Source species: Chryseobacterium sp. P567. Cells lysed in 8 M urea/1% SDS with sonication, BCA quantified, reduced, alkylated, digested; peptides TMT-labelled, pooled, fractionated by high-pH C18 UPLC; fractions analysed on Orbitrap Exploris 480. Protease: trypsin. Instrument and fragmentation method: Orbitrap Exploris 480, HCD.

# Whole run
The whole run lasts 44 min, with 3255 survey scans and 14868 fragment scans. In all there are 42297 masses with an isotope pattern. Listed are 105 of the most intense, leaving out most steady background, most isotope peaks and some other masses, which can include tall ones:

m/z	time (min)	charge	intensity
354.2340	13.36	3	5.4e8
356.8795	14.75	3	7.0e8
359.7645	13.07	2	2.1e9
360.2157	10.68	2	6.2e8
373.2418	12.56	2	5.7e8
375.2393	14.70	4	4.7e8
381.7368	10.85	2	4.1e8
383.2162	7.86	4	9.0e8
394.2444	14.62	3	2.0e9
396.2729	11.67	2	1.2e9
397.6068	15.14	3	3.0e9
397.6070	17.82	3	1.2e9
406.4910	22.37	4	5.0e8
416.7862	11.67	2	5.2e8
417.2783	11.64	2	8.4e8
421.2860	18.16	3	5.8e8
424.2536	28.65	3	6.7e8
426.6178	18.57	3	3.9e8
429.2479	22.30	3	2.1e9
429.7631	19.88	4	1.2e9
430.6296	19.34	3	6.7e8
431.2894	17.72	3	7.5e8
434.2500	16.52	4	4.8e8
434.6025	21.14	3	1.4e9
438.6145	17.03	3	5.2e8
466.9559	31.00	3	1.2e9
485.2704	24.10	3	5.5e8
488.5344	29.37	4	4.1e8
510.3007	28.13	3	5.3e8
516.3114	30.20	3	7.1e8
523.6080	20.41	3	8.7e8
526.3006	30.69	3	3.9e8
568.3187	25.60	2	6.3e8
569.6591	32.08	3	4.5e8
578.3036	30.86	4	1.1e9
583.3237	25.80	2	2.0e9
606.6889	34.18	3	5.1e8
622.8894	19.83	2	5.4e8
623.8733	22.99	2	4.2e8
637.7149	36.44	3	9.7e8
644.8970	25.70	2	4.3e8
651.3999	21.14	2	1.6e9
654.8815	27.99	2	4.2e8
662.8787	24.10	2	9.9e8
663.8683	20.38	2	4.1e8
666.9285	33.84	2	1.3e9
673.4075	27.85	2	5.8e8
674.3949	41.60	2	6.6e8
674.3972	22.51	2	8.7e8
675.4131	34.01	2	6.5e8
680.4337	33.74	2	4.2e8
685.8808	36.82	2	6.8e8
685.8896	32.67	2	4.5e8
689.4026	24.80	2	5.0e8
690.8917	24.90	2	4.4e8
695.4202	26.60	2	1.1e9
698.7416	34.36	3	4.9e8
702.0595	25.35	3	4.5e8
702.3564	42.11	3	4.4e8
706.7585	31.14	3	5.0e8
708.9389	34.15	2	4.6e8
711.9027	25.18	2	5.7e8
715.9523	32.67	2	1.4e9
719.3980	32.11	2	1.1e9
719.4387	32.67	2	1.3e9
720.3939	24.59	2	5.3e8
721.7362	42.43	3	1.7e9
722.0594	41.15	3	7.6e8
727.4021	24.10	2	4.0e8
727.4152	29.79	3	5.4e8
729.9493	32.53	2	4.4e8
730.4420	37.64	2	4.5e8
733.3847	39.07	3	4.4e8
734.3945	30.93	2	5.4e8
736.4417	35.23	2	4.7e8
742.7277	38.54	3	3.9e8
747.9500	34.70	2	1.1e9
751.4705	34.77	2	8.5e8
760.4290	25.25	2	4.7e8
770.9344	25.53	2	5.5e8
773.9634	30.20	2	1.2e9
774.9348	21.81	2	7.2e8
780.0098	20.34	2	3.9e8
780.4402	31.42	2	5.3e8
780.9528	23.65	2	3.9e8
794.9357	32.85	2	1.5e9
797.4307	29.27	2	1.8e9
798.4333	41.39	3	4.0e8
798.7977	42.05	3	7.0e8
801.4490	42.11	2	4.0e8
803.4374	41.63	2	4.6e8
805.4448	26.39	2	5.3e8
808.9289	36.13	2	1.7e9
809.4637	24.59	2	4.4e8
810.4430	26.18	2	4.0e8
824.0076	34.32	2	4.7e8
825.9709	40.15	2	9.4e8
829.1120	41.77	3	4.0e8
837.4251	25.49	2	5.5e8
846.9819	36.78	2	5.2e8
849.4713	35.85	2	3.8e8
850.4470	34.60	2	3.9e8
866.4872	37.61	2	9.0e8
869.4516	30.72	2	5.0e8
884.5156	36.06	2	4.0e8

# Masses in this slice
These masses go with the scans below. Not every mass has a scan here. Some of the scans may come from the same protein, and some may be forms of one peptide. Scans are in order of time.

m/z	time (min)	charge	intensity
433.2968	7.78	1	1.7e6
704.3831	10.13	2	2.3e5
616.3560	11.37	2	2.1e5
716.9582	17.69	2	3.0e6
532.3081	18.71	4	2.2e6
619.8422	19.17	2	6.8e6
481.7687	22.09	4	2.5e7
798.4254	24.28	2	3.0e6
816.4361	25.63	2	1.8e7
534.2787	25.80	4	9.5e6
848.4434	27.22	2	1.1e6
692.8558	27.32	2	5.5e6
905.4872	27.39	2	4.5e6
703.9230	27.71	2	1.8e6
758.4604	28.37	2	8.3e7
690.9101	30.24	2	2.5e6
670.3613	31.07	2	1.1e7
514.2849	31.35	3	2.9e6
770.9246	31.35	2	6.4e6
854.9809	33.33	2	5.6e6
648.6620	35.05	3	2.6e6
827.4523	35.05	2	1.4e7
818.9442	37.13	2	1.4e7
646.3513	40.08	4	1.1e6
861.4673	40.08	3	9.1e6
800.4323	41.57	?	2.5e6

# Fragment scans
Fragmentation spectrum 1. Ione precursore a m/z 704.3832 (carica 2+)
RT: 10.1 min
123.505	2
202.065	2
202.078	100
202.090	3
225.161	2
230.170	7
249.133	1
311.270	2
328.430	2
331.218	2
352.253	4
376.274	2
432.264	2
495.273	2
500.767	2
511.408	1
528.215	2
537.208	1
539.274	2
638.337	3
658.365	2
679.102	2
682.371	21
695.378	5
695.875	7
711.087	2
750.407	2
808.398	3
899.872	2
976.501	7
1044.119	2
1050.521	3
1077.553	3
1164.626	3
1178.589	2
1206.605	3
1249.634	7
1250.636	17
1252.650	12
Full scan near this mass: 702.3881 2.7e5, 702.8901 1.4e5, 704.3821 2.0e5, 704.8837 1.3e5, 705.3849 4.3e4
Likeliest peptide: no confident match

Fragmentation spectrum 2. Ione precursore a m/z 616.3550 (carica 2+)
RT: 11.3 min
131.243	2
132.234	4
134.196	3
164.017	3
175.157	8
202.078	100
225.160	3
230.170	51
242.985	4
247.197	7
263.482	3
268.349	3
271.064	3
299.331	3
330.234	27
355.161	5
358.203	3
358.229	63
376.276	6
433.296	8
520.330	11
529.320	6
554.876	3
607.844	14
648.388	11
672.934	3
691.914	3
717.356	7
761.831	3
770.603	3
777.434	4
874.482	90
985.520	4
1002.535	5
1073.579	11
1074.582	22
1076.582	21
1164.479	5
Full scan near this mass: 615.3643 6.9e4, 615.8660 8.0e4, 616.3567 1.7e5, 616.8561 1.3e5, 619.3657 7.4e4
Likeliest peptide: [+229.1629]-QPEQSGK[+229.1629] [confident]
Source protein: ATP synthase subunit c (atpE, A0A1Z3W0Z4, Chryseobacterium indologenes)
Peak identities: 230.170 cleaved tag | 330.234 a1+ | 355.161 internal PEQ | 358.229 b1+ | 376.276 y1+ | 433.296 y2+ | 520.330 y3+ | 607.844 precursor-NH3++ | 648.388 y4+ | 777.434 y5+ | 874.482 y6+

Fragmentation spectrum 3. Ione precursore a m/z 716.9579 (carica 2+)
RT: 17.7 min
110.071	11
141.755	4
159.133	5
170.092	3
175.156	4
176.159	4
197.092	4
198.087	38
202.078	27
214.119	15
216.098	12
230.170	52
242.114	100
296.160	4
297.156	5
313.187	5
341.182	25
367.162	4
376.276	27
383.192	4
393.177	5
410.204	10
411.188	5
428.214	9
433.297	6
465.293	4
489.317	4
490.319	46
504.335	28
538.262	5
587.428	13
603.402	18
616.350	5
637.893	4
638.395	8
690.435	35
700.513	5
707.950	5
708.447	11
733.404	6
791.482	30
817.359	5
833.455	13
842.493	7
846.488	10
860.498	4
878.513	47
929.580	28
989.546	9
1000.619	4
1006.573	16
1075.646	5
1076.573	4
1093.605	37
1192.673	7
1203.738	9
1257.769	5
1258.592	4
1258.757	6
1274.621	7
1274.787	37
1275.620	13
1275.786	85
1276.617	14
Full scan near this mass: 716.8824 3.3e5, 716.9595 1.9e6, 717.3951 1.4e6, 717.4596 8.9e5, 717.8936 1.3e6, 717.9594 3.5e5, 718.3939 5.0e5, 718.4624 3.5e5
Likeliest peptide: [+229.1629]-K[+229.1629]LNDAGK[+229.1629] [probable]
Source protein: Band 7 family protein (AOB46_13945, A0A0N0IVG0, Chryseobacterium indologenes)
Peak identities: 230.170 cleaved tag | 376.276 y1+ | 433.297 y2+ | 465.293 b4++ | 504.335 y3+ | 587.428 b1+ | 700.513 b2+ | 707.950 precursor-H2O++ | 708.447 precursor-NH3++ | 733.404 y5+ | 846.488 y6+ | 929.580 b4+ | 1000.619 b5+

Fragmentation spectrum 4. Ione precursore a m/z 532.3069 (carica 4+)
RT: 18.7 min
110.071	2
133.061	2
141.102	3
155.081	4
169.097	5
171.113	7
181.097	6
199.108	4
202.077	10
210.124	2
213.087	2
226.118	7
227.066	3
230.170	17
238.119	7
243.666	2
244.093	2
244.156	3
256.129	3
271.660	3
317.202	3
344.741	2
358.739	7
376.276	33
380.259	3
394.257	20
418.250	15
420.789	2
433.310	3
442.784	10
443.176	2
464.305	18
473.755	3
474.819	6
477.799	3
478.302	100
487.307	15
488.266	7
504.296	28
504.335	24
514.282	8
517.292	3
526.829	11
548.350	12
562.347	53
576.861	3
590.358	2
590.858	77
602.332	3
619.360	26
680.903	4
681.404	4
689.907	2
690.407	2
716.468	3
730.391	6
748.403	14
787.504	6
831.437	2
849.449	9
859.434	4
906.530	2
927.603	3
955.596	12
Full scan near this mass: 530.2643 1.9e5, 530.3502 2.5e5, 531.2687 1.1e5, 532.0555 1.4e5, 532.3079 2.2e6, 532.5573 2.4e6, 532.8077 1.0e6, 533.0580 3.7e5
Likeliest peptide: [+229.1629]-K[+229.1629]EAPAPAGPTEDQK[+229.1629] [confident]
Source protein: Large-conductance mechanosensitive channel (mscL, A0A411DLW3, Chryseobacterium indologenes)
Peak identities: 141.102 internal AP-CO | 155.081 internal GP | 169.097 internal AP | 171.113 internal PT-CO | 181.097 internal PT-H2O | 199.108 internal PT | 226.118 internal PAG | 230.170 cleaved tag | 238.119 internal GPT-H2O | 244.093 internal DQ | 244.156 y2-NH3++ | 256.129 internal GPT | 358.739 b2++ | 376.276 y1+ | 394.257 b3++ | 442.784 b4++ | 443.176 internal PTED | 473.755 y6++ | 478.302 b5++ | 487.307 y2-NH3+ | 504.335 y2+ | 526.829 b6++ | 562.347 b7++ | 590.858 b8++ | 602.332 y3-NH3+ | 619.360 y3+ | 680.903 b10-H2O++ | 681.404 b10-H2O++ iso1 | 689.907 b10++ | 690.407 b10++ iso1 | 716.468 b2+ | 730.391 y4-H2O+ | 748.403 y4+ | 787.504 b3+ | 831.437 y5-H2O+ | 849.449 y5+ | 927.603 a5+ | 955.596 b5+

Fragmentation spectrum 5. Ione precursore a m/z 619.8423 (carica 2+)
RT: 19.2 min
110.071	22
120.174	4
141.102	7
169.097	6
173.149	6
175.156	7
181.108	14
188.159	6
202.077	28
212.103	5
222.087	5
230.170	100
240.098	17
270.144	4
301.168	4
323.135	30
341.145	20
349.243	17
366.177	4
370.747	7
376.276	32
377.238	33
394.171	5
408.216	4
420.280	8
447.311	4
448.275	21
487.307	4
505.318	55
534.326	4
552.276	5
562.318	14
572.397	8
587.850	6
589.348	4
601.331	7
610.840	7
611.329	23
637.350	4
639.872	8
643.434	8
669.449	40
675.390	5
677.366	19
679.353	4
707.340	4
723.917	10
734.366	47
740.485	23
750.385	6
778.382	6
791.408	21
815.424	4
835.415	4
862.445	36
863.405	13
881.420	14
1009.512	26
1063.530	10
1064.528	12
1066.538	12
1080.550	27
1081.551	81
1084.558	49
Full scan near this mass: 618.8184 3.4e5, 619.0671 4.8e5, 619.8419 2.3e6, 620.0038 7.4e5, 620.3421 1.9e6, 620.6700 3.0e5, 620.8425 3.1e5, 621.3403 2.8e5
Likeliest peptide: [+229.1629]-FANGDEK[+229.1629] [possible]
Source protein: Alpha-amlyase (EU348_09385, A0A411DLZ1, Chryseobacterium indologenes), if the peptide is right
Peak identities: 230.170 cleaved tag | 349.243 a1+ | 376.276 y1+ | 377.238 b1+ | 420.280 a2+ | 448.275 b2+ | 487.307 y2-H2O+ | 505.318 y2+ | 534.326 a3+ | 562.318 b3+ | 601.331 b4-H2O+ | 610.840 precursor-H2O++ | 611.329 precursor-NH3++ | 677.366 y4+ | 734.366 b5+ | 791.408 y5+ | 835.415 a6+ | 862.445 y6+ | 863.405 b6+

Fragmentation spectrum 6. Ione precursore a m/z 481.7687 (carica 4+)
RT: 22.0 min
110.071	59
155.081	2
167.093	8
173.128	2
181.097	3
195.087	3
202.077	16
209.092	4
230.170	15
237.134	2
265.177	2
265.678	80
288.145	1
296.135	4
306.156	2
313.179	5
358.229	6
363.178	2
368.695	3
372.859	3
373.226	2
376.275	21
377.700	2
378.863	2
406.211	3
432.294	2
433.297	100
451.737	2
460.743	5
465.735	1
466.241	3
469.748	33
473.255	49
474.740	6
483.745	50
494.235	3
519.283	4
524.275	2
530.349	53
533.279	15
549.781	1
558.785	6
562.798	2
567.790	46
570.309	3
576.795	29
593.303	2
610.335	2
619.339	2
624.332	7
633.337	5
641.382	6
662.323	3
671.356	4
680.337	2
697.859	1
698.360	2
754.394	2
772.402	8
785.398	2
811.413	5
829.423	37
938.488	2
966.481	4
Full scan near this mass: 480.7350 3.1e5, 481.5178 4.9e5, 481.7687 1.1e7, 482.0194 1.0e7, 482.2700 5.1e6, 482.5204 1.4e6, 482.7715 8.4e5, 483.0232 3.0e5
Likeliest peptide: [+229.1629]-QDPTTGHVSLEPGK[+229.1629] [confident]
Source protein: Probable ATP-binding protein YbiT (EG352_17465, A0AAD1DX06, Chryseobacterium indologenes)
Peak identities: 110.071 imm(H) | 155.081 internal PG | 167.093 internal GH-CO | 195.087 internal GH | 230.170 cleaved tag | 237.134 internal HV | 265.678 y3++ | 296.135 internal TGH | 358.229 b1+ | 376.275 y1+ | 433.297 y2+ | 473.255 b2+ | 474.740 b7-H2O++ | 483.745 b7++ | 494.235 internal PTTGH | 524.275 b8-H2O++ | 530.349 y3+ | 533.279 b8++ | 567.790 b9-H2O++ | 570.309 b3+ | 576.795 b9++ | 593.303 internal PTTGHV | 624.332 b10-H2O++ | 633.337 b10++ | 641.382 y4-H2O+ | 671.356 b4+ | 697.859 b11++ | 698.360 b11++ iso1 | 754.394 b5-H2O+ | 772.402 b5+ | 811.413 b6-H2O+ | 829.423 b6+ | 938.488 a7+ | 966.481 b7+

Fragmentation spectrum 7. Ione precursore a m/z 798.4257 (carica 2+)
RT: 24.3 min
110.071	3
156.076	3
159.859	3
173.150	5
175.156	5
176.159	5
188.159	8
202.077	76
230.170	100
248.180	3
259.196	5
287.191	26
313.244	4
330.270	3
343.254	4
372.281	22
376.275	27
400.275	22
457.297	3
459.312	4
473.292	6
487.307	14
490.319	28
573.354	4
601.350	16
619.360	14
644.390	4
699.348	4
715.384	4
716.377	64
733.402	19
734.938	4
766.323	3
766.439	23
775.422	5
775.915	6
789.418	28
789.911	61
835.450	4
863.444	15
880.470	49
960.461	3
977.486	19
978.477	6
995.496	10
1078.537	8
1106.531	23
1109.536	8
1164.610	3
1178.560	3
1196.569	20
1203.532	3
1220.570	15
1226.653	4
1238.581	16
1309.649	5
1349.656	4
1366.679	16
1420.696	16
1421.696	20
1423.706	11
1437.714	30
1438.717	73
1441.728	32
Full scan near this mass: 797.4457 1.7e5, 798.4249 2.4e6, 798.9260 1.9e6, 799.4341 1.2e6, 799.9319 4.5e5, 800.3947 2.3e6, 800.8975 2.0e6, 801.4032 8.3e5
Likeliest peptide: [+229.1629]-GLSNDFNENK[+229.1629] [confident]
Source protein: a variant or close relative of DUF1599 domain-containing protein (EG352_21685, A0AAD1DY31, Chryseobacterium indologenes)
Peak identities: 230.170 cleaved tag | 259.196 a1+ | 287.191 b1+ | 372.281 a2+ | 376.275 y1+ | 400.275 b2+ | 459.312 a3+ | 473.292 y2-NH3+ | 487.307 b3+ | 490.319 y2+ | 573.354 a4+ | 601.350 b4+ | 619.360 y3+ | 699.348 b5-NH3+ | 716.377 b5+ | 733.402 y4+ | 789.418 precursor-H2O++ | 789.911 precursor-NH3++ | 835.450 a6+ | 863.444 b6+ | 880.470 y5+ | 960.461 b7-NH3+ | 977.486 b7+ | 978.477 y6-NH3+ | 995.496 y6+ | 1078.537 a8+ | 1106.531 b8+ | 1109.536 y7+ | 1178.560 y8-H2O+ | 1196.569 y8+ | 1220.570 b9+ | 1309.649 y9+

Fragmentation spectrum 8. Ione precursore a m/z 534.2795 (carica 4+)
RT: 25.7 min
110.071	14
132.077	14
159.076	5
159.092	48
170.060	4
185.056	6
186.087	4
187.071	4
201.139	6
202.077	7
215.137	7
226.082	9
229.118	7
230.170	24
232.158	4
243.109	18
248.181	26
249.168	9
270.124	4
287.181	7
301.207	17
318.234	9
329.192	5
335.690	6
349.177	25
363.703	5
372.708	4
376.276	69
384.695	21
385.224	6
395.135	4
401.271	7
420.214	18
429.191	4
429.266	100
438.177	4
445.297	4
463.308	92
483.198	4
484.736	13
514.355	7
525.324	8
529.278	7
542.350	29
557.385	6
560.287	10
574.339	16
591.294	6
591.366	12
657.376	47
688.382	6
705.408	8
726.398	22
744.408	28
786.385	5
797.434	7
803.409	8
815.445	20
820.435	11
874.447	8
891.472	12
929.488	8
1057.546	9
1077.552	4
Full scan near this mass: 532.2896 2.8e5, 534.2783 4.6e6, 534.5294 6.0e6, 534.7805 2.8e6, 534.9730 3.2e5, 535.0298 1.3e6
Likeliest peptide: [+229.1629]-AQIDSANQWADNQSK[+229.1629] [confident]
Source protein: cytochrome-c oxidase (ccoN, A0AAD0YWJ4, Chryseobacterium indologenes)
Peak identities: 159.076 internal SA | 159.092 imm(W) | 186.087 internal AN | 187.071 internal AD | 229.118 internal ID | 230.170 cleaved tag | 232.158 y2++ | 243.109 internal NQ | 287.181 y3-H2O++ | 301.207 b1+ | 376.276 y1+ | 401.271 a2+ | 429.191 internal NQW | 429.266 b2+ | 445.297 y2-H2O+ | 463.308 y2+ | 514.355 a3+ | 525.324 b3-NH3+ | 542.350 b3+ | 574.339 y3-NH3+ | 591.366 y3+ | 657.376 b4+ | 688.382 y4-NH3+ | 705.408 y4+ | 726.398 b5-H2O+ | 744.408 b5+ | 797.434 b6-H2O+ | 803.409 y5-NH3+ | 815.445 b6+ | 820.435 y5+ | 874.447 y6-NH3+ | 891.472 y6+ | 929.488 b7+ | 1057.546 b8+ | 1077.552 y7+

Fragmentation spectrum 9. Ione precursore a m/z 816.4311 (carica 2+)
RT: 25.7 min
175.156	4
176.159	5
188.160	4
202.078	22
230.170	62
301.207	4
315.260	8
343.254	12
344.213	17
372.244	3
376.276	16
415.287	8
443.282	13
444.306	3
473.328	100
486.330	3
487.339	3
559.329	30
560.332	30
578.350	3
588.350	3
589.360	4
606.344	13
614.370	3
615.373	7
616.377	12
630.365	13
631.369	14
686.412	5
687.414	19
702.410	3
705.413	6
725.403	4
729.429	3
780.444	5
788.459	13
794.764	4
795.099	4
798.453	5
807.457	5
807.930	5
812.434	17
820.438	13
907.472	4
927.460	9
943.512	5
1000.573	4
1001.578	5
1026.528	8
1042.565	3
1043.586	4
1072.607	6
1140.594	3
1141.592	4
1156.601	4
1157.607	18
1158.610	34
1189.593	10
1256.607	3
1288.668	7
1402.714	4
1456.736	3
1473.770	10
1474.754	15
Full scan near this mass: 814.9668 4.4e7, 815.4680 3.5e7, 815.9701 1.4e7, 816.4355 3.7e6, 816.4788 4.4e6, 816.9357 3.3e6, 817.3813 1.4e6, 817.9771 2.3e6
Likeliest peptide: [+229.1629]-NVYVDSYGEK[+229.1629] [probable]
Source protein: Plastocyanin-like domain-containing protein (EU348_15035, A0A411DPY3, Chryseobacterium indologenes)
Peak identities: 230.170 cleaved tag | 344.213 b1+ | 376.276 y1+ | 415.287 a2+ | 443.282 b2+ | 578.350 a3+ | 606.344 b3+ | 705.413 b4+ | 725.403 y4+ | 807.930 precursor-NH3++ | 812.434 y5+ | 820.438 b5+ | 907.472 b6+ | 927.460 y6+ | 1026.528 y7+ | 1189.593 y8+ | 1256.607 b9+ | 1288.668 y9+

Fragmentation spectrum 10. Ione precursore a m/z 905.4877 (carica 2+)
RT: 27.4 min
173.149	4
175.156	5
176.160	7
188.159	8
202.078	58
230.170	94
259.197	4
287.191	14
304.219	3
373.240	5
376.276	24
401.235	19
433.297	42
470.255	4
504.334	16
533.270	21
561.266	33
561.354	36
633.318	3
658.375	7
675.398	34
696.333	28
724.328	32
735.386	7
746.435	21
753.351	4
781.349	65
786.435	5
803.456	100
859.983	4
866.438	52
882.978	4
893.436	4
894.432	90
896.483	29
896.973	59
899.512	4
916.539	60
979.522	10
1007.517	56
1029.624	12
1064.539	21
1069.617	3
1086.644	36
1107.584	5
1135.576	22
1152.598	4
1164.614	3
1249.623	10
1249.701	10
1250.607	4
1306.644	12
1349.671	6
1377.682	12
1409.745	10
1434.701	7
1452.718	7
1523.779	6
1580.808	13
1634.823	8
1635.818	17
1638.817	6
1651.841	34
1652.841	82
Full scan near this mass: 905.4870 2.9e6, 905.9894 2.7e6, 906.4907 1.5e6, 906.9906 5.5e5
Likeliest peptide: [+229.1629]-GNC[+57.0215]YGIIGANGAGK[+229.1629] [confident]
Source protein: Probable ATP-binding protein YbiT (EG352_17465, A0AAD1DX06, Chryseobacterium indologenes)
Peak identities: 230.170 cleaved tag | 259.197 a1+ | 287.191 b1+ | 373.240 a2+ | 376.276 y1+ | 401.235 b2+ | 433.297 y2+ | 504.334 y3+ | 533.270 a3+ | 561.266 b3+ | 561.354 y4+ | 658.375 y5-NH3+ | 675.398 y5+ | 696.333 a4+ | 724.328 b4+ | 746.435 y6+ | 753.351 a5+ | 781.349 b5+ | 786.435 y7-NH3+ | 803.456 y7+ | 866.438 a6+ | 894.432 b6+ | 896.483 precursor-H2O++ | 896.973 precursor-NH3++ | 899.512 y8-NH3+ | 916.539 y8+ | 979.522 a7+ | 1007.517 b7+ | 1029.624 y9+ | 1064.539 b8+ | 1069.617 y10-NH3+ | 1086.644 y10+ | 1107.584 a9+ | 1135.576 b9+ | 1249.623 b10+ | 1249.701 y11+ | 1306.644 b11+ | 1377.682 b12+ | 1409.745 y12+ | 1434.701 b13+ | 1523.779 y13+

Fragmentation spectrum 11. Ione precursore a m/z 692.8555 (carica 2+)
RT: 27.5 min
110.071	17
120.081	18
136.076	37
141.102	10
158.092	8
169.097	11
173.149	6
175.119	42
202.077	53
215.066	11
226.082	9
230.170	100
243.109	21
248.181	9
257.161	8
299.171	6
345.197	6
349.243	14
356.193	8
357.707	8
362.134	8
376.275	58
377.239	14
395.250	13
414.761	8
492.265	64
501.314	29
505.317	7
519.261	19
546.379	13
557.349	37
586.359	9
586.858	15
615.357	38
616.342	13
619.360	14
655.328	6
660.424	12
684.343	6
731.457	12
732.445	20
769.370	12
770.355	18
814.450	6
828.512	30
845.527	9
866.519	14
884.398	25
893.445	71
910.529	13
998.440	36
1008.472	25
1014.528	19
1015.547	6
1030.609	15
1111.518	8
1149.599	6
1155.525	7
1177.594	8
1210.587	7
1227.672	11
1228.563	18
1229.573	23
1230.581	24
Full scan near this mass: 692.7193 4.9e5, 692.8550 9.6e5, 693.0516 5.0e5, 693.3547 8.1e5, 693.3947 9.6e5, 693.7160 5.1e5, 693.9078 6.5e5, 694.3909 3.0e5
Likeliest peptide: [+229.1629]-FN[+0.9840]YDNNIVR [confident]
Source protein: cytochrome-c oxidase (ccoN, A0AAD0YWJ4, Chryseobacterium indologenes)
Peak identities: 120.081 imm(F) | 136.076 imm(Y) | 158.092 y1-NH3+ | 175.119 y1+ | 230.170 cleaved tag | 257.161 y2-NH3+ | 349.243 a1+ | 377.239 b1+ | 492.265 b2+ | 501.314 y4+ | 615.357 y5+ | 655.328 b3+ | 684.343 precursor-NH3++ | 770.355 b4+ | 884.398 b5+ | 893.445 y7+ | 998.440 b6+ | 1008.472 y8+ | 1111.518 b7+ | 1210.587 b8+

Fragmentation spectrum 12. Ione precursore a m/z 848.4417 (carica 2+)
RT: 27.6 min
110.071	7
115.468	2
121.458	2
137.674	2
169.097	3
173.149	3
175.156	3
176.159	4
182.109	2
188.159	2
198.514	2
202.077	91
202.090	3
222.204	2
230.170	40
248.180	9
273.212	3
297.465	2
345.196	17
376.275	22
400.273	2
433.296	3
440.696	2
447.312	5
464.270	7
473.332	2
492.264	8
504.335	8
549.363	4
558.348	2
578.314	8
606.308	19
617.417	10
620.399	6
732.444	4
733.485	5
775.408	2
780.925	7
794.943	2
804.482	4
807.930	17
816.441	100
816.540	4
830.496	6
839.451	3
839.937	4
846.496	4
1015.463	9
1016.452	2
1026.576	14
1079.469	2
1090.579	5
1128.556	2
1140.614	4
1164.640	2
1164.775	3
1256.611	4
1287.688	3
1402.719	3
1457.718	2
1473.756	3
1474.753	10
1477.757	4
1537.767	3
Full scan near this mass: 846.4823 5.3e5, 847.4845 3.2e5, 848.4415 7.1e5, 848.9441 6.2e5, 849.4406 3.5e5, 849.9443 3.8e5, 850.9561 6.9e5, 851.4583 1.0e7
Likeliest peptide: [+229.1629]-DFNPM[+15.9949]NDIQK[+229.1629] [confident]
Source protein: Sec-independent protein translocase protein TatA (tatA, A0A411DM28, Chryseobacterium indologenes)
Peak identities: 230.170 cleaved tag | 345.196 b1+ | 376.275 y1+ | 464.270 a2+ | 492.264 b2+ | 504.335 y2+ | 578.314 a3+ | 606.308 b3+ | 617.417 y3+ | 732.444 y4+ | 816.441 precursor-CH4SO++ | 839.937 precursor-NH3++ | 846.496 y5+ | 1015.463 b7-CH4SO+ | 1026.576 y7-CH4SO+ | 1079.469 b7+ | 1090.579 y7+ | 1128.556 b8-CH4SO+ | 1140.614 y8-CH4SO+ | 1256.611 b9-CH4SO+ | 1287.688 y9-CH4SO+

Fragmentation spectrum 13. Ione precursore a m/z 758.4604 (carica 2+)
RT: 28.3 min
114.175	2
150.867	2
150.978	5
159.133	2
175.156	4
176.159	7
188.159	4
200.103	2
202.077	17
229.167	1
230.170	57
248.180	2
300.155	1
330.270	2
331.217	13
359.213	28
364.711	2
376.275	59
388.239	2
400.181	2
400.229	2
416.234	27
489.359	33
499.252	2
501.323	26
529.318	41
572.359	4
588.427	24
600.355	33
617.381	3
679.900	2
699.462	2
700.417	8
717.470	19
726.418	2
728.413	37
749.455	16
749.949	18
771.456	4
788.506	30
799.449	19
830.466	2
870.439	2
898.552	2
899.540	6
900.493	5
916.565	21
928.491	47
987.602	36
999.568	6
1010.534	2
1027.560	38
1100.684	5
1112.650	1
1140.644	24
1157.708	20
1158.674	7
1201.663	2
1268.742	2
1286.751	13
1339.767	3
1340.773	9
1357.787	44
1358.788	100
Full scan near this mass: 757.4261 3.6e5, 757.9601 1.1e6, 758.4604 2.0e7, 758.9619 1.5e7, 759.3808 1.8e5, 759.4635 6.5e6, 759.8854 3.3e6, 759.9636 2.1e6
Likeliest peptide: [+229.1629]-EGIAQAEVIK[+229.1629] [confident]
Source protein: Band 7 family protein (AOB46_13945, A0A0N0IVG0, Chryseobacterium indologenes)
Peak identities: 200.103 internal AQ | 230.170 cleaved tag | 300.155 internal AEV | 331.217 a1+ | 359.213 b1+ | 376.275 y1+ | 388.239 a2+ | 400.181 internal AQAE | 416.234 b2+ | 489.359 y2+ | 501.323 a3+ | 529.318 b3+ | 572.359 a4+ | 588.427 y3+ | 600.355 b4+ | 699.462 y4-H2O+ | 700.417 a5+ | 717.470 y4+ | 728.413 b5+ | 749.455 precursor-H2O++ | 749.949 precursor-NH3++ | 771.456 a6+ | 788.506 y5+ | 799.449 b6+ | 898.552 y6-H2O+ | 899.540 y6-NH3+ | 900.493 a7+ | 916.565 y6+ | 928.491 b7+ | 987.602 y7+ | 999.568 a8+ | 1010.534 b8-NH3+ | 1027.560 b8+ | 1100.684 y8+ | 1112.650 a9+ | 1140.644 b9+ | 1157.708 y9+

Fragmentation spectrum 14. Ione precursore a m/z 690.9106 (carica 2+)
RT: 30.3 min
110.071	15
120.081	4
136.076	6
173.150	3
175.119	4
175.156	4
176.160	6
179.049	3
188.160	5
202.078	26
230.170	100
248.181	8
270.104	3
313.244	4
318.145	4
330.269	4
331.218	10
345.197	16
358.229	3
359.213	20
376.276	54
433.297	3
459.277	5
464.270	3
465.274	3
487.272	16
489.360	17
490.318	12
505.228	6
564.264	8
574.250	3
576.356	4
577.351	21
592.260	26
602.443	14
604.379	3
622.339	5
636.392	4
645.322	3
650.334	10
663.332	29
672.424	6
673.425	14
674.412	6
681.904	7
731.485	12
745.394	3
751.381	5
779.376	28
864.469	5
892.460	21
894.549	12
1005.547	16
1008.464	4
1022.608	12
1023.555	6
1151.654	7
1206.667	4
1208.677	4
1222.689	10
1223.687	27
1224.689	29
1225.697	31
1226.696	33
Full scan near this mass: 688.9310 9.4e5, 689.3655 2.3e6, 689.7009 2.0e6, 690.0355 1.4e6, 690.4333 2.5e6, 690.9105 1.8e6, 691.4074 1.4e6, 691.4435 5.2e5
Likeliest peptide: [+229.1629]-EQYELLK[+229.1629] [probable]
Source protein: RNA-binding S4 domain-containing protein (EG352_19700, A0A1Z3W8D4, Chryseobacterium indologenes)
Peak identities: 136.076 imm(Y) | 230.170 cleaved tag | 331.218 a1+ | 359.213 b1+ | 376.276 y1+ | 459.277 a2+ | 487.272 b2+ | 489.360 y2+ | 602.443 y3+ | 622.339 a3+ | 650.334 b3+ | 681.904 precursor-H2O++ | 731.485 y4+ | 751.381 a4+ | 779.376 b4+ | 864.469 a5+ | 892.460 b5+ | 894.549 y5+ | 1005.547 b6+ | 1022.608 y6+

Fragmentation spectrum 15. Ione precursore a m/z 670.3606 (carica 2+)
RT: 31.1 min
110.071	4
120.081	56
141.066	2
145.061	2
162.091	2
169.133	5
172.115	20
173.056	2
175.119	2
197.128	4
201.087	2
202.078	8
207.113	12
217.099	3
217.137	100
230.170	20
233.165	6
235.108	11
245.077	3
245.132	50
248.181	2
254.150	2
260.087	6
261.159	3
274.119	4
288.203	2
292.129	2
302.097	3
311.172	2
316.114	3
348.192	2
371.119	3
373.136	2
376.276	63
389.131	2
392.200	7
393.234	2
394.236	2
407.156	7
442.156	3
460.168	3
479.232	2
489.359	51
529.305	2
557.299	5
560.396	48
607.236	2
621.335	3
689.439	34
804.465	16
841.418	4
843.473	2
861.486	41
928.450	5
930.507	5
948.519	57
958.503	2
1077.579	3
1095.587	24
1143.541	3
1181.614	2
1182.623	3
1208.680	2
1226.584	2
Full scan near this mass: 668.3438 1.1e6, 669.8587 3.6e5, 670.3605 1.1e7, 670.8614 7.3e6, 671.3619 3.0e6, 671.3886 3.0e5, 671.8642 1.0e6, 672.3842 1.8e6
Likeliest peptide: MLFSGDEALK[+229.1629] [confident]
Source protein: Probable ATP-binding protein YbiT (EG352_17465, A0AAD1DX06, Chryseobacterium indologenes)
Peak identities: 120.081 imm(F) | 145.061 internal SG | 173.056 internal GD | 201.087 internal EA | 207.113 internal FS-CO | 217.099 internal FS-H2O | 217.137 a2+ | 230.170 cleaved tag | 233.165 internal LF-CO | 235.108 internal FS | 245.077 internal DE | 245.132 b2+ | 260.087 internal SGD | 261.159 internal LF | 274.119 internal FSG-H2O | 292.129 internal FSG | 302.097 internal GDE | 316.114 internal DEA | 348.192 internal LFS | 373.136 internal GDEA | 376.276 y1+ | 389.131 internal SGDE | 392.200 b3+ | 407.156 internal FSGD | 479.232 b4+ | 489.359 y2+ | 560.396 y3+ | 689.439 y4+ | 804.465 y5+ | 843.473 y6-H2O+ | 861.486 y6+ | 930.507 y7-H2O+ | 948.519 y7+ | 1077.579 y8-H2O+ | 1095.587 y8+ | 1208.680 y9+

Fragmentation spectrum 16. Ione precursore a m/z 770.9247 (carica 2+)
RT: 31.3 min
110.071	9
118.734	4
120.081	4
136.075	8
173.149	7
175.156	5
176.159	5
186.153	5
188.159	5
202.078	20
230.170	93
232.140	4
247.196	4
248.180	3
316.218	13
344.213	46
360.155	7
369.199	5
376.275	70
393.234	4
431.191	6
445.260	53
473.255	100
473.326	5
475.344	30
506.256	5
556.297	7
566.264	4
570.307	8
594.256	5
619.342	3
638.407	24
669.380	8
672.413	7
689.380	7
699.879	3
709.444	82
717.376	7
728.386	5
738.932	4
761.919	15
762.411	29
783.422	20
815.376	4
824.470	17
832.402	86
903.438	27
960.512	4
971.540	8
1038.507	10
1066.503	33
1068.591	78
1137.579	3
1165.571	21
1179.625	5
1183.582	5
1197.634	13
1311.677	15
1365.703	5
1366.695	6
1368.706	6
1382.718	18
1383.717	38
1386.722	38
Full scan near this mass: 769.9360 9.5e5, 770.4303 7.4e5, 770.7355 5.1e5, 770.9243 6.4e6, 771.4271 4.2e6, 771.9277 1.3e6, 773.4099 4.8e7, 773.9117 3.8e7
Likeliest peptide: [+229.1629]-NEPFDAYVK[+229.1629] [confident]
Source protein: Alpha/beta hydrolase (EU348_16190, A0A411DQH1, Chryseobacterium indologenes)
Peak identities: 120.081 imm(F) | 136.075 imm(Y) | 230.170 cleaved tag | 316.218 a1+ | 344.213 b1+ | 360.155 internal PFD | 376.275 y1+ | 431.191 internal PFDA | 445.260 a2+ | 473.255 b2+ | 475.344 y2+ | 570.307 b3+ | 594.256 internal PFDAY | 638.407 y3+ | 689.380 a4+ | 709.444 y4+ | 717.376 b4+ | 761.919 precursor-H2O++ | 762.411 precursor-NH3++ | 815.376 b5-NH3+ | 824.470 y5+ | 832.402 b5+ | 903.438 b6+ | 971.540 y6+ | 1038.507 a7+ | 1066.503 b7+ | 1068.591 y7+ | 1137.579 a8+ | 1165.571 b8+ | 1179.625 y8-H2O+ | 1197.634 y8+

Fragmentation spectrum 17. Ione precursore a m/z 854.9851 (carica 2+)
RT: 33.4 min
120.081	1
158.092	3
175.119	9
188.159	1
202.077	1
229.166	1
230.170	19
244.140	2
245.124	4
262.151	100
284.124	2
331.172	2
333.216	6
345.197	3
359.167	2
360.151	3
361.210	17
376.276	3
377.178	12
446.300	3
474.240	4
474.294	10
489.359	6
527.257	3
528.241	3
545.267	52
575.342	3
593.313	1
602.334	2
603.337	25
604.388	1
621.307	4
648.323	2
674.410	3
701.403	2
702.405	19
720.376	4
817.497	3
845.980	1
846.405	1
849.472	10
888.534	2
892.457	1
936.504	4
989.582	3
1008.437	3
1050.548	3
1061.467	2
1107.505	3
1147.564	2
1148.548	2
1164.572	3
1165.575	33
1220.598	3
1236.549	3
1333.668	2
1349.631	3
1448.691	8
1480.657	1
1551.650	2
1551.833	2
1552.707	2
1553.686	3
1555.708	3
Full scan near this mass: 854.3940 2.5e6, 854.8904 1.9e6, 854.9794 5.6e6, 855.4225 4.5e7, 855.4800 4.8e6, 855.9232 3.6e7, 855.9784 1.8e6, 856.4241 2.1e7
Likeliest peptide: [+229.1629]-DEFVTAGGVDLK[+229.1629] [probable]
Source protein: NAD(P)/FAD-dependent oxidoreductase (EU348_18750, A0A411DRV3, Chryseobacterium indologenes)
Peak identities: 120.081 imm(F) | 230.170 cleaved tag | 345.197 b1+ | 376.276 y1+ | 474.240 b2+ | 489.359 y2+ | 593.313 a3+ | 604.388 y3+ | 621.307 b3+ | 720.376 b4+ | 817.497 y6+ | 845.980 precursor-H2O++ | 888.534 y7+ | 892.457 b6+ | 989.582 y8+ | 1220.598 b10+

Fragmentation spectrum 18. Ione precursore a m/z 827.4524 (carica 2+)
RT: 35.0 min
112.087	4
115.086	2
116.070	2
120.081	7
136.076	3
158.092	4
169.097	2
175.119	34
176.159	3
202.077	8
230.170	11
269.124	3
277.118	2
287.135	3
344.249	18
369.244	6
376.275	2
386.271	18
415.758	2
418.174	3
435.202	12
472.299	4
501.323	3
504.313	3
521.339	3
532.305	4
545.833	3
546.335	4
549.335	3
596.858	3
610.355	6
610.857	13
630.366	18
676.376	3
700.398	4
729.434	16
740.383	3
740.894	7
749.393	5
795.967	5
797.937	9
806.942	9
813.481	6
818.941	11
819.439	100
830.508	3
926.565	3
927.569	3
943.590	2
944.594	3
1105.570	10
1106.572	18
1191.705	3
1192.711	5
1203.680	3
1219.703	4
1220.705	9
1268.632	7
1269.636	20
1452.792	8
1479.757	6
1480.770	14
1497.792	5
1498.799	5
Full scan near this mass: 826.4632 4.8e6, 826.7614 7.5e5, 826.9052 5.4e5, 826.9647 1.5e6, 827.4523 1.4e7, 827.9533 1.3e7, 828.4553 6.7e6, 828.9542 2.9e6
Likeliest peptide: [+229.1629]-RYPAIIFEMER [confident]
Source protein: Probable ATP-binding protein YbiT (EG352_17465, A0AAD1DX06, Chryseobacterium indologenes)
Peak identities: 112.087 imm(R-NH3) | 120.081 imm(F) | 136.076 imm(Y) | 158.092 y1-NH3+ | 175.119 y1+ | 230.170 cleaved tag | 287.135 y2-NH3+ | 386.271 b1+ | 415.758 b5++ | 418.174 y3-NH3+ | 435.202 y3+ | 472.299 b6++ | 521.339 a2+ | 532.305 b2-NH3+ | 545.833 b7++ | 549.335 b2+ | 610.355 b8++ | 700.398 b4-NH3+ | 813.481 b5-NH3+ | 818.941 precursor-NH3++ | 830.508 b5+ | 926.565 b6-NH3+ | 927.569 b6-NH3+ iso1 | 943.590 b6+ | 944.594 b6+ iso1 | 1105.570 y9+ | 1191.705 a8+ | 1219.703 b8+ | 1268.632 y10+

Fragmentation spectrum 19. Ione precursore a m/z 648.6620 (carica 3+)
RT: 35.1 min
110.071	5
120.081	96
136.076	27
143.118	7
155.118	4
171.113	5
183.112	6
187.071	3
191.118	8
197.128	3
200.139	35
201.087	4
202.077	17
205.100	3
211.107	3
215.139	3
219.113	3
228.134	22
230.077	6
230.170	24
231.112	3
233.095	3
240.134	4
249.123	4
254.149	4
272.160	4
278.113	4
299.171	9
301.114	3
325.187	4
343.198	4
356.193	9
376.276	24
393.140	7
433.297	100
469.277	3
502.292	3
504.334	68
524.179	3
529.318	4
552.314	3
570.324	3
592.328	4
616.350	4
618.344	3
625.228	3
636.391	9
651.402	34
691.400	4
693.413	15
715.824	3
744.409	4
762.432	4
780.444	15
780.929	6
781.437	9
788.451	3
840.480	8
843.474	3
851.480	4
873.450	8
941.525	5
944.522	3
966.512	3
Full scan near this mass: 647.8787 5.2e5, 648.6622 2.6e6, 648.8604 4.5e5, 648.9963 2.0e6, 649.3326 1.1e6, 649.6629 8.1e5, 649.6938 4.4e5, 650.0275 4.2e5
Likeliest peptide: NLAGLTMYNDAEFAGK[+229.1629] [confident]
Source protein: DUF255 domain-containing protein (EU348_03420, A0A411DIR9, Chryseobacterium indologenes)
Peak identities: 120.081 imm(F) | 136.076 imm(Y) | 143.118 internal GL-CO | 171.113 internal GL | 187.071 internal DA | 191.118 internal FA-CO | 197.128 internal LT-H2O | 200.139 a2+ | 201.087 internal AE | 205.100 internal TM-CO | 211.107 b2-NH3+ | 215.139 internal LT | 219.113 internal FA | 228.134 b2+ | 230.077 internal ND | 230.170 cleaved tag | 233.095 internal TM | 254.149 internal GLT-H2O | 272.160 internal GLT | 278.113 internal YN | 299.171 b3+ | 301.114 internal NDA | 343.198 internal AGLT | 356.193 b4+ | 376.276 y1+ | 393.140 internal YND | 433.297 y2+ | 469.277 b5+ | 504.334 y3+ | 524.179 internal MYND | 552.314 b6-H2O+ | 570.324 b6+ | 651.402 y4+ | 762.432 y5-H2O+ | 780.444 y5+ | 851.480 y6+ | 966.512 y7+

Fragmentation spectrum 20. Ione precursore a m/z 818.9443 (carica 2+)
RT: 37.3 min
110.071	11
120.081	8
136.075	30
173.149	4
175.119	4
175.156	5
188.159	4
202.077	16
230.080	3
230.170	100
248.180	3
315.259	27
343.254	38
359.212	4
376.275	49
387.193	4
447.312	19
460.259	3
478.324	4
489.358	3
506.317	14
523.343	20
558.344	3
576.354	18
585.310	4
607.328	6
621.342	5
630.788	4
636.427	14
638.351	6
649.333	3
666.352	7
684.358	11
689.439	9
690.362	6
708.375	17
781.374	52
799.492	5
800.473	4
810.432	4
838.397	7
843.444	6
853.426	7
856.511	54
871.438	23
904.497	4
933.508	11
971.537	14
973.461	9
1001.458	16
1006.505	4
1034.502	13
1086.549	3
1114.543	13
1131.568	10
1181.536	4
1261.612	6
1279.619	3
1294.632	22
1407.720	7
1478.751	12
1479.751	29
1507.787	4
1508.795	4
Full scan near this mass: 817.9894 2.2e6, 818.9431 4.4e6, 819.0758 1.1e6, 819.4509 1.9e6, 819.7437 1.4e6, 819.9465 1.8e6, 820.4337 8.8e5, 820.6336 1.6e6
Likeliest peptide: [+229.1629]-IYC[+57.0215]N[+0.9840]GYLFK[+229.1629] [confident]
Source protein: Ribonuclease Z (rnz, A0A411DLG1, Chryseobacterium indologenes)
Peak identities: 120.081 imm(F) | 136.075 imm(Y) | 230.170 cleaved tag | 315.259 a1+ | 343.254 b1+ | 376.275 y1+ | 478.324 a2+ | 506.317 b2+ | 523.343 y2+ | 636.427 y3+ | 638.351 a3+ | 666.352 b3+ | 781.374 b4+ | 799.492 y4+ | 810.432 precursor-NH3++ | 838.397 b5+ | 856.511 y5+ | 971.537 y6+ | 973.461 a6+ | 1001.458 b6+ | 1086.549 a7+ | 1114.543 b7+ | 1131.568 y7+ | 1261.612 b8+ | 1294.632 y8+

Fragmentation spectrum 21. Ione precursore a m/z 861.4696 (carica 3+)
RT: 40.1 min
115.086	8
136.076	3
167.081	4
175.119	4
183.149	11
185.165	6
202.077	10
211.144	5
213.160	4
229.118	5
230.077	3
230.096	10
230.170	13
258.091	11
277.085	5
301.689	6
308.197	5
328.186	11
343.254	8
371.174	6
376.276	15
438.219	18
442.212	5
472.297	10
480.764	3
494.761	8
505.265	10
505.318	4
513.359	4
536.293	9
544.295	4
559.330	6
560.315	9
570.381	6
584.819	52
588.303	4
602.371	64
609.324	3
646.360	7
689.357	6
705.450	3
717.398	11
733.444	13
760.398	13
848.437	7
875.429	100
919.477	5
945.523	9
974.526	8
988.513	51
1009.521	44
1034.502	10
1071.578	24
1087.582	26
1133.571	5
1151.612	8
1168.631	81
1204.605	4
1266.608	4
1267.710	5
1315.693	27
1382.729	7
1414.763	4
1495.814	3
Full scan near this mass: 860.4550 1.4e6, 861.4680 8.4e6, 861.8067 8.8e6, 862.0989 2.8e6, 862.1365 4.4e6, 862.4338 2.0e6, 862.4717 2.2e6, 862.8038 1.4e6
Likeliest peptide: [+229.1629]-IESSNDIVLDVPPITAESAINR [confident]
Source protein: Uncharacterized protein (EU348_03280, A0A411DIZ5, Chryseobacterium indologenes)
Peak identities: 175.119 y1+ | 183.149 internal PI-CO | 185.165 internal IV-CO | 211.144 internal PI | 213.160 internal IV | 229.118 internal DI | 230.077 internal ND | 230.170 cleaved tag | 308.197 internal PPI | 328.186 internal DIV | 343.254 b1+ | 472.297 b2+ | 536.293 y10++ | 559.330 b3+ | 560.315 y5+ | 584.819 y11++ | 609.324 internal PPITAE | 646.360 b4+ | 689.357 y6+ | 760.398 b5+ | 875.429 b6+ | 974.526 y9+ | 988.513 b7+ | 1071.578 y10+ | 1087.582 b8+ | 1151.612 y11-NH3+ | 1168.631 y11+ | 1267.710 y12+ | 1315.693 b10+ | 1382.729 y13+ | 1414.763 b11+ | 1495.814 y14+

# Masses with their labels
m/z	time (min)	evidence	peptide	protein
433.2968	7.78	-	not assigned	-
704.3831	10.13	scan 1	not assigned	-
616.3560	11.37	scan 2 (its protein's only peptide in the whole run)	[+229.1629]-QPEQSGK[+229.1629]	atpE (rests on one peptide)
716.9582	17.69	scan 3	[+229.1629]-K[+229.1629]LNDAGK[+229.1629]	Band 7 family protein (A0A0N0IVG0)
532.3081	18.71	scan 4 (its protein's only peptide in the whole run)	[+229.1629]-K[+229.1629]EAPAPAGPTEDQK[+229.1629]	mscL (rests on one peptide)
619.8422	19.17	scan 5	[+229.1629]-FANGDEK[+229.1629] (uncertain)	Alpha-amlyase (A0A411DLZ1), if the peptide is right
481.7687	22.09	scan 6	[+229.1629]-QDPTTGHVSLEPGK[+229.1629]	Probable ATP-binding protein YbiT (A0AAD1DX06)
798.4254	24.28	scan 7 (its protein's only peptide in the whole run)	[+229.1629]-GLSNDFNENK[+229.1629]	a variant or close relative of DUF1599 domain-containing protein (A0AAD1DY31) (rests on one peptide)
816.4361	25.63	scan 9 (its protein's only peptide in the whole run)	[+229.1629]-NVYVDSYGEK[+229.1629]	Plastocyanin-like domain-containing protein (A0A411DPY3) (rests on one peptide)
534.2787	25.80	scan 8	[+229.1629]-AQIDSANQWADNQSK[+229.1629]	ccoN
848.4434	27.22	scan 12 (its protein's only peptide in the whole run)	[+229.1629]-DFNPM[+15.9949]NDIQK[+229.1629]	tatA (rests on one peptide)
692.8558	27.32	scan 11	[+229.1629]-FN[+0.9840]YDNNIVR	ccoN
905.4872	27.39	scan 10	[+229.1629]-GNC[+57.0215]YGIIGANGAGK[+229.1629]	Probable ATP-binding protein YbiT (A0AAD1DX06)
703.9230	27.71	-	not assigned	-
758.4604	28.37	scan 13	[+229.1629]-EGIAQAEVIK[+229.1629]	Band 7 family protein (A0A0N0IVG0)
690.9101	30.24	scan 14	[+229.1629]-EQYELLK[+229.1629]	RNA-binding S4 domain-containing protein (A0A1Z3W8D4)
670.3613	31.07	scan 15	MLFSGDEALK[+229.1629]	Probable ATP-binding protein YbiT (A0AAD1DX06)
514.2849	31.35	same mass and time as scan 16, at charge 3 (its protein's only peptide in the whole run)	[+229.1629]-NEPFDAYVK[+229.1629]	Alpha/beta hydrolase (A0A411DQH1) (rests on one peptide)
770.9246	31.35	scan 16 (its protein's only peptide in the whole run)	[+229.1629]-NEPFDAYVK[+229.1629]	Alpha/beta hydrolase (A0A411DQH1) (rests on one peptide)
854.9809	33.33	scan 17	[+229.1629]-DEFVTAGGVDLK[+229.1629]	NAD(P)/FAD-dependent oxidoreductase (A0A411DRV3)
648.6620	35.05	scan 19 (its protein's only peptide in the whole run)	NLAGLTMYNDAEFAGK[+229.1629]	DUF255 domain-containing protein (A0A411DIR9) (rests on one peptide)
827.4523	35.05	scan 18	[+229.1629]-RYPAIIFEMER	Probable ATP-binding protein YbiT (A0AAD1DX06)
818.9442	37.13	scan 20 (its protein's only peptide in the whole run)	[+229.1629]-IYC[+57.0215]N[+0.9840]GYLFK[+229.1629]	rnz (rests on one peptide)
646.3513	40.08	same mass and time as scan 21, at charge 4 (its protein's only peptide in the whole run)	[+229.1629]-IESSNDIVLDVPPITAESAINR	Uncharacterized protein (A0A411DIZ5) (rests on one peptide)
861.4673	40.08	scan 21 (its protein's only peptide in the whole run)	[+229.1629]-IESSNDIVLDVPPITAESAINR	Uncharacterized protein (A0A411DIZ5) (rests on one peptide)
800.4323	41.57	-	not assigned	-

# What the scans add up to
- Scans 3 and 13: 2 peptides of Band 7 family protein (AOB46_13945, A0A0N0IVG0, Chryseobacterium indologenes). These scans cover residues 485-494 and 513-519 of its 673 residues.
- Scans 6, 10, 15 and 18: 4 peptides of Probable ATP-binding protein YbiT (EG352_17465, A0AAD1DX06, Chryseobacterium indologenes). These scans cover residues 27-40, 51-64, 303-313 and 427-436 of its 540 residues.
- Scans 8 and 11: 2 peptides of cytochrome-c oxidase (ccoN, A0AAD0YWJ4, Chryseobacterium indologenes). These scans cover residues 6-14 and 684-698 of its 759 residues.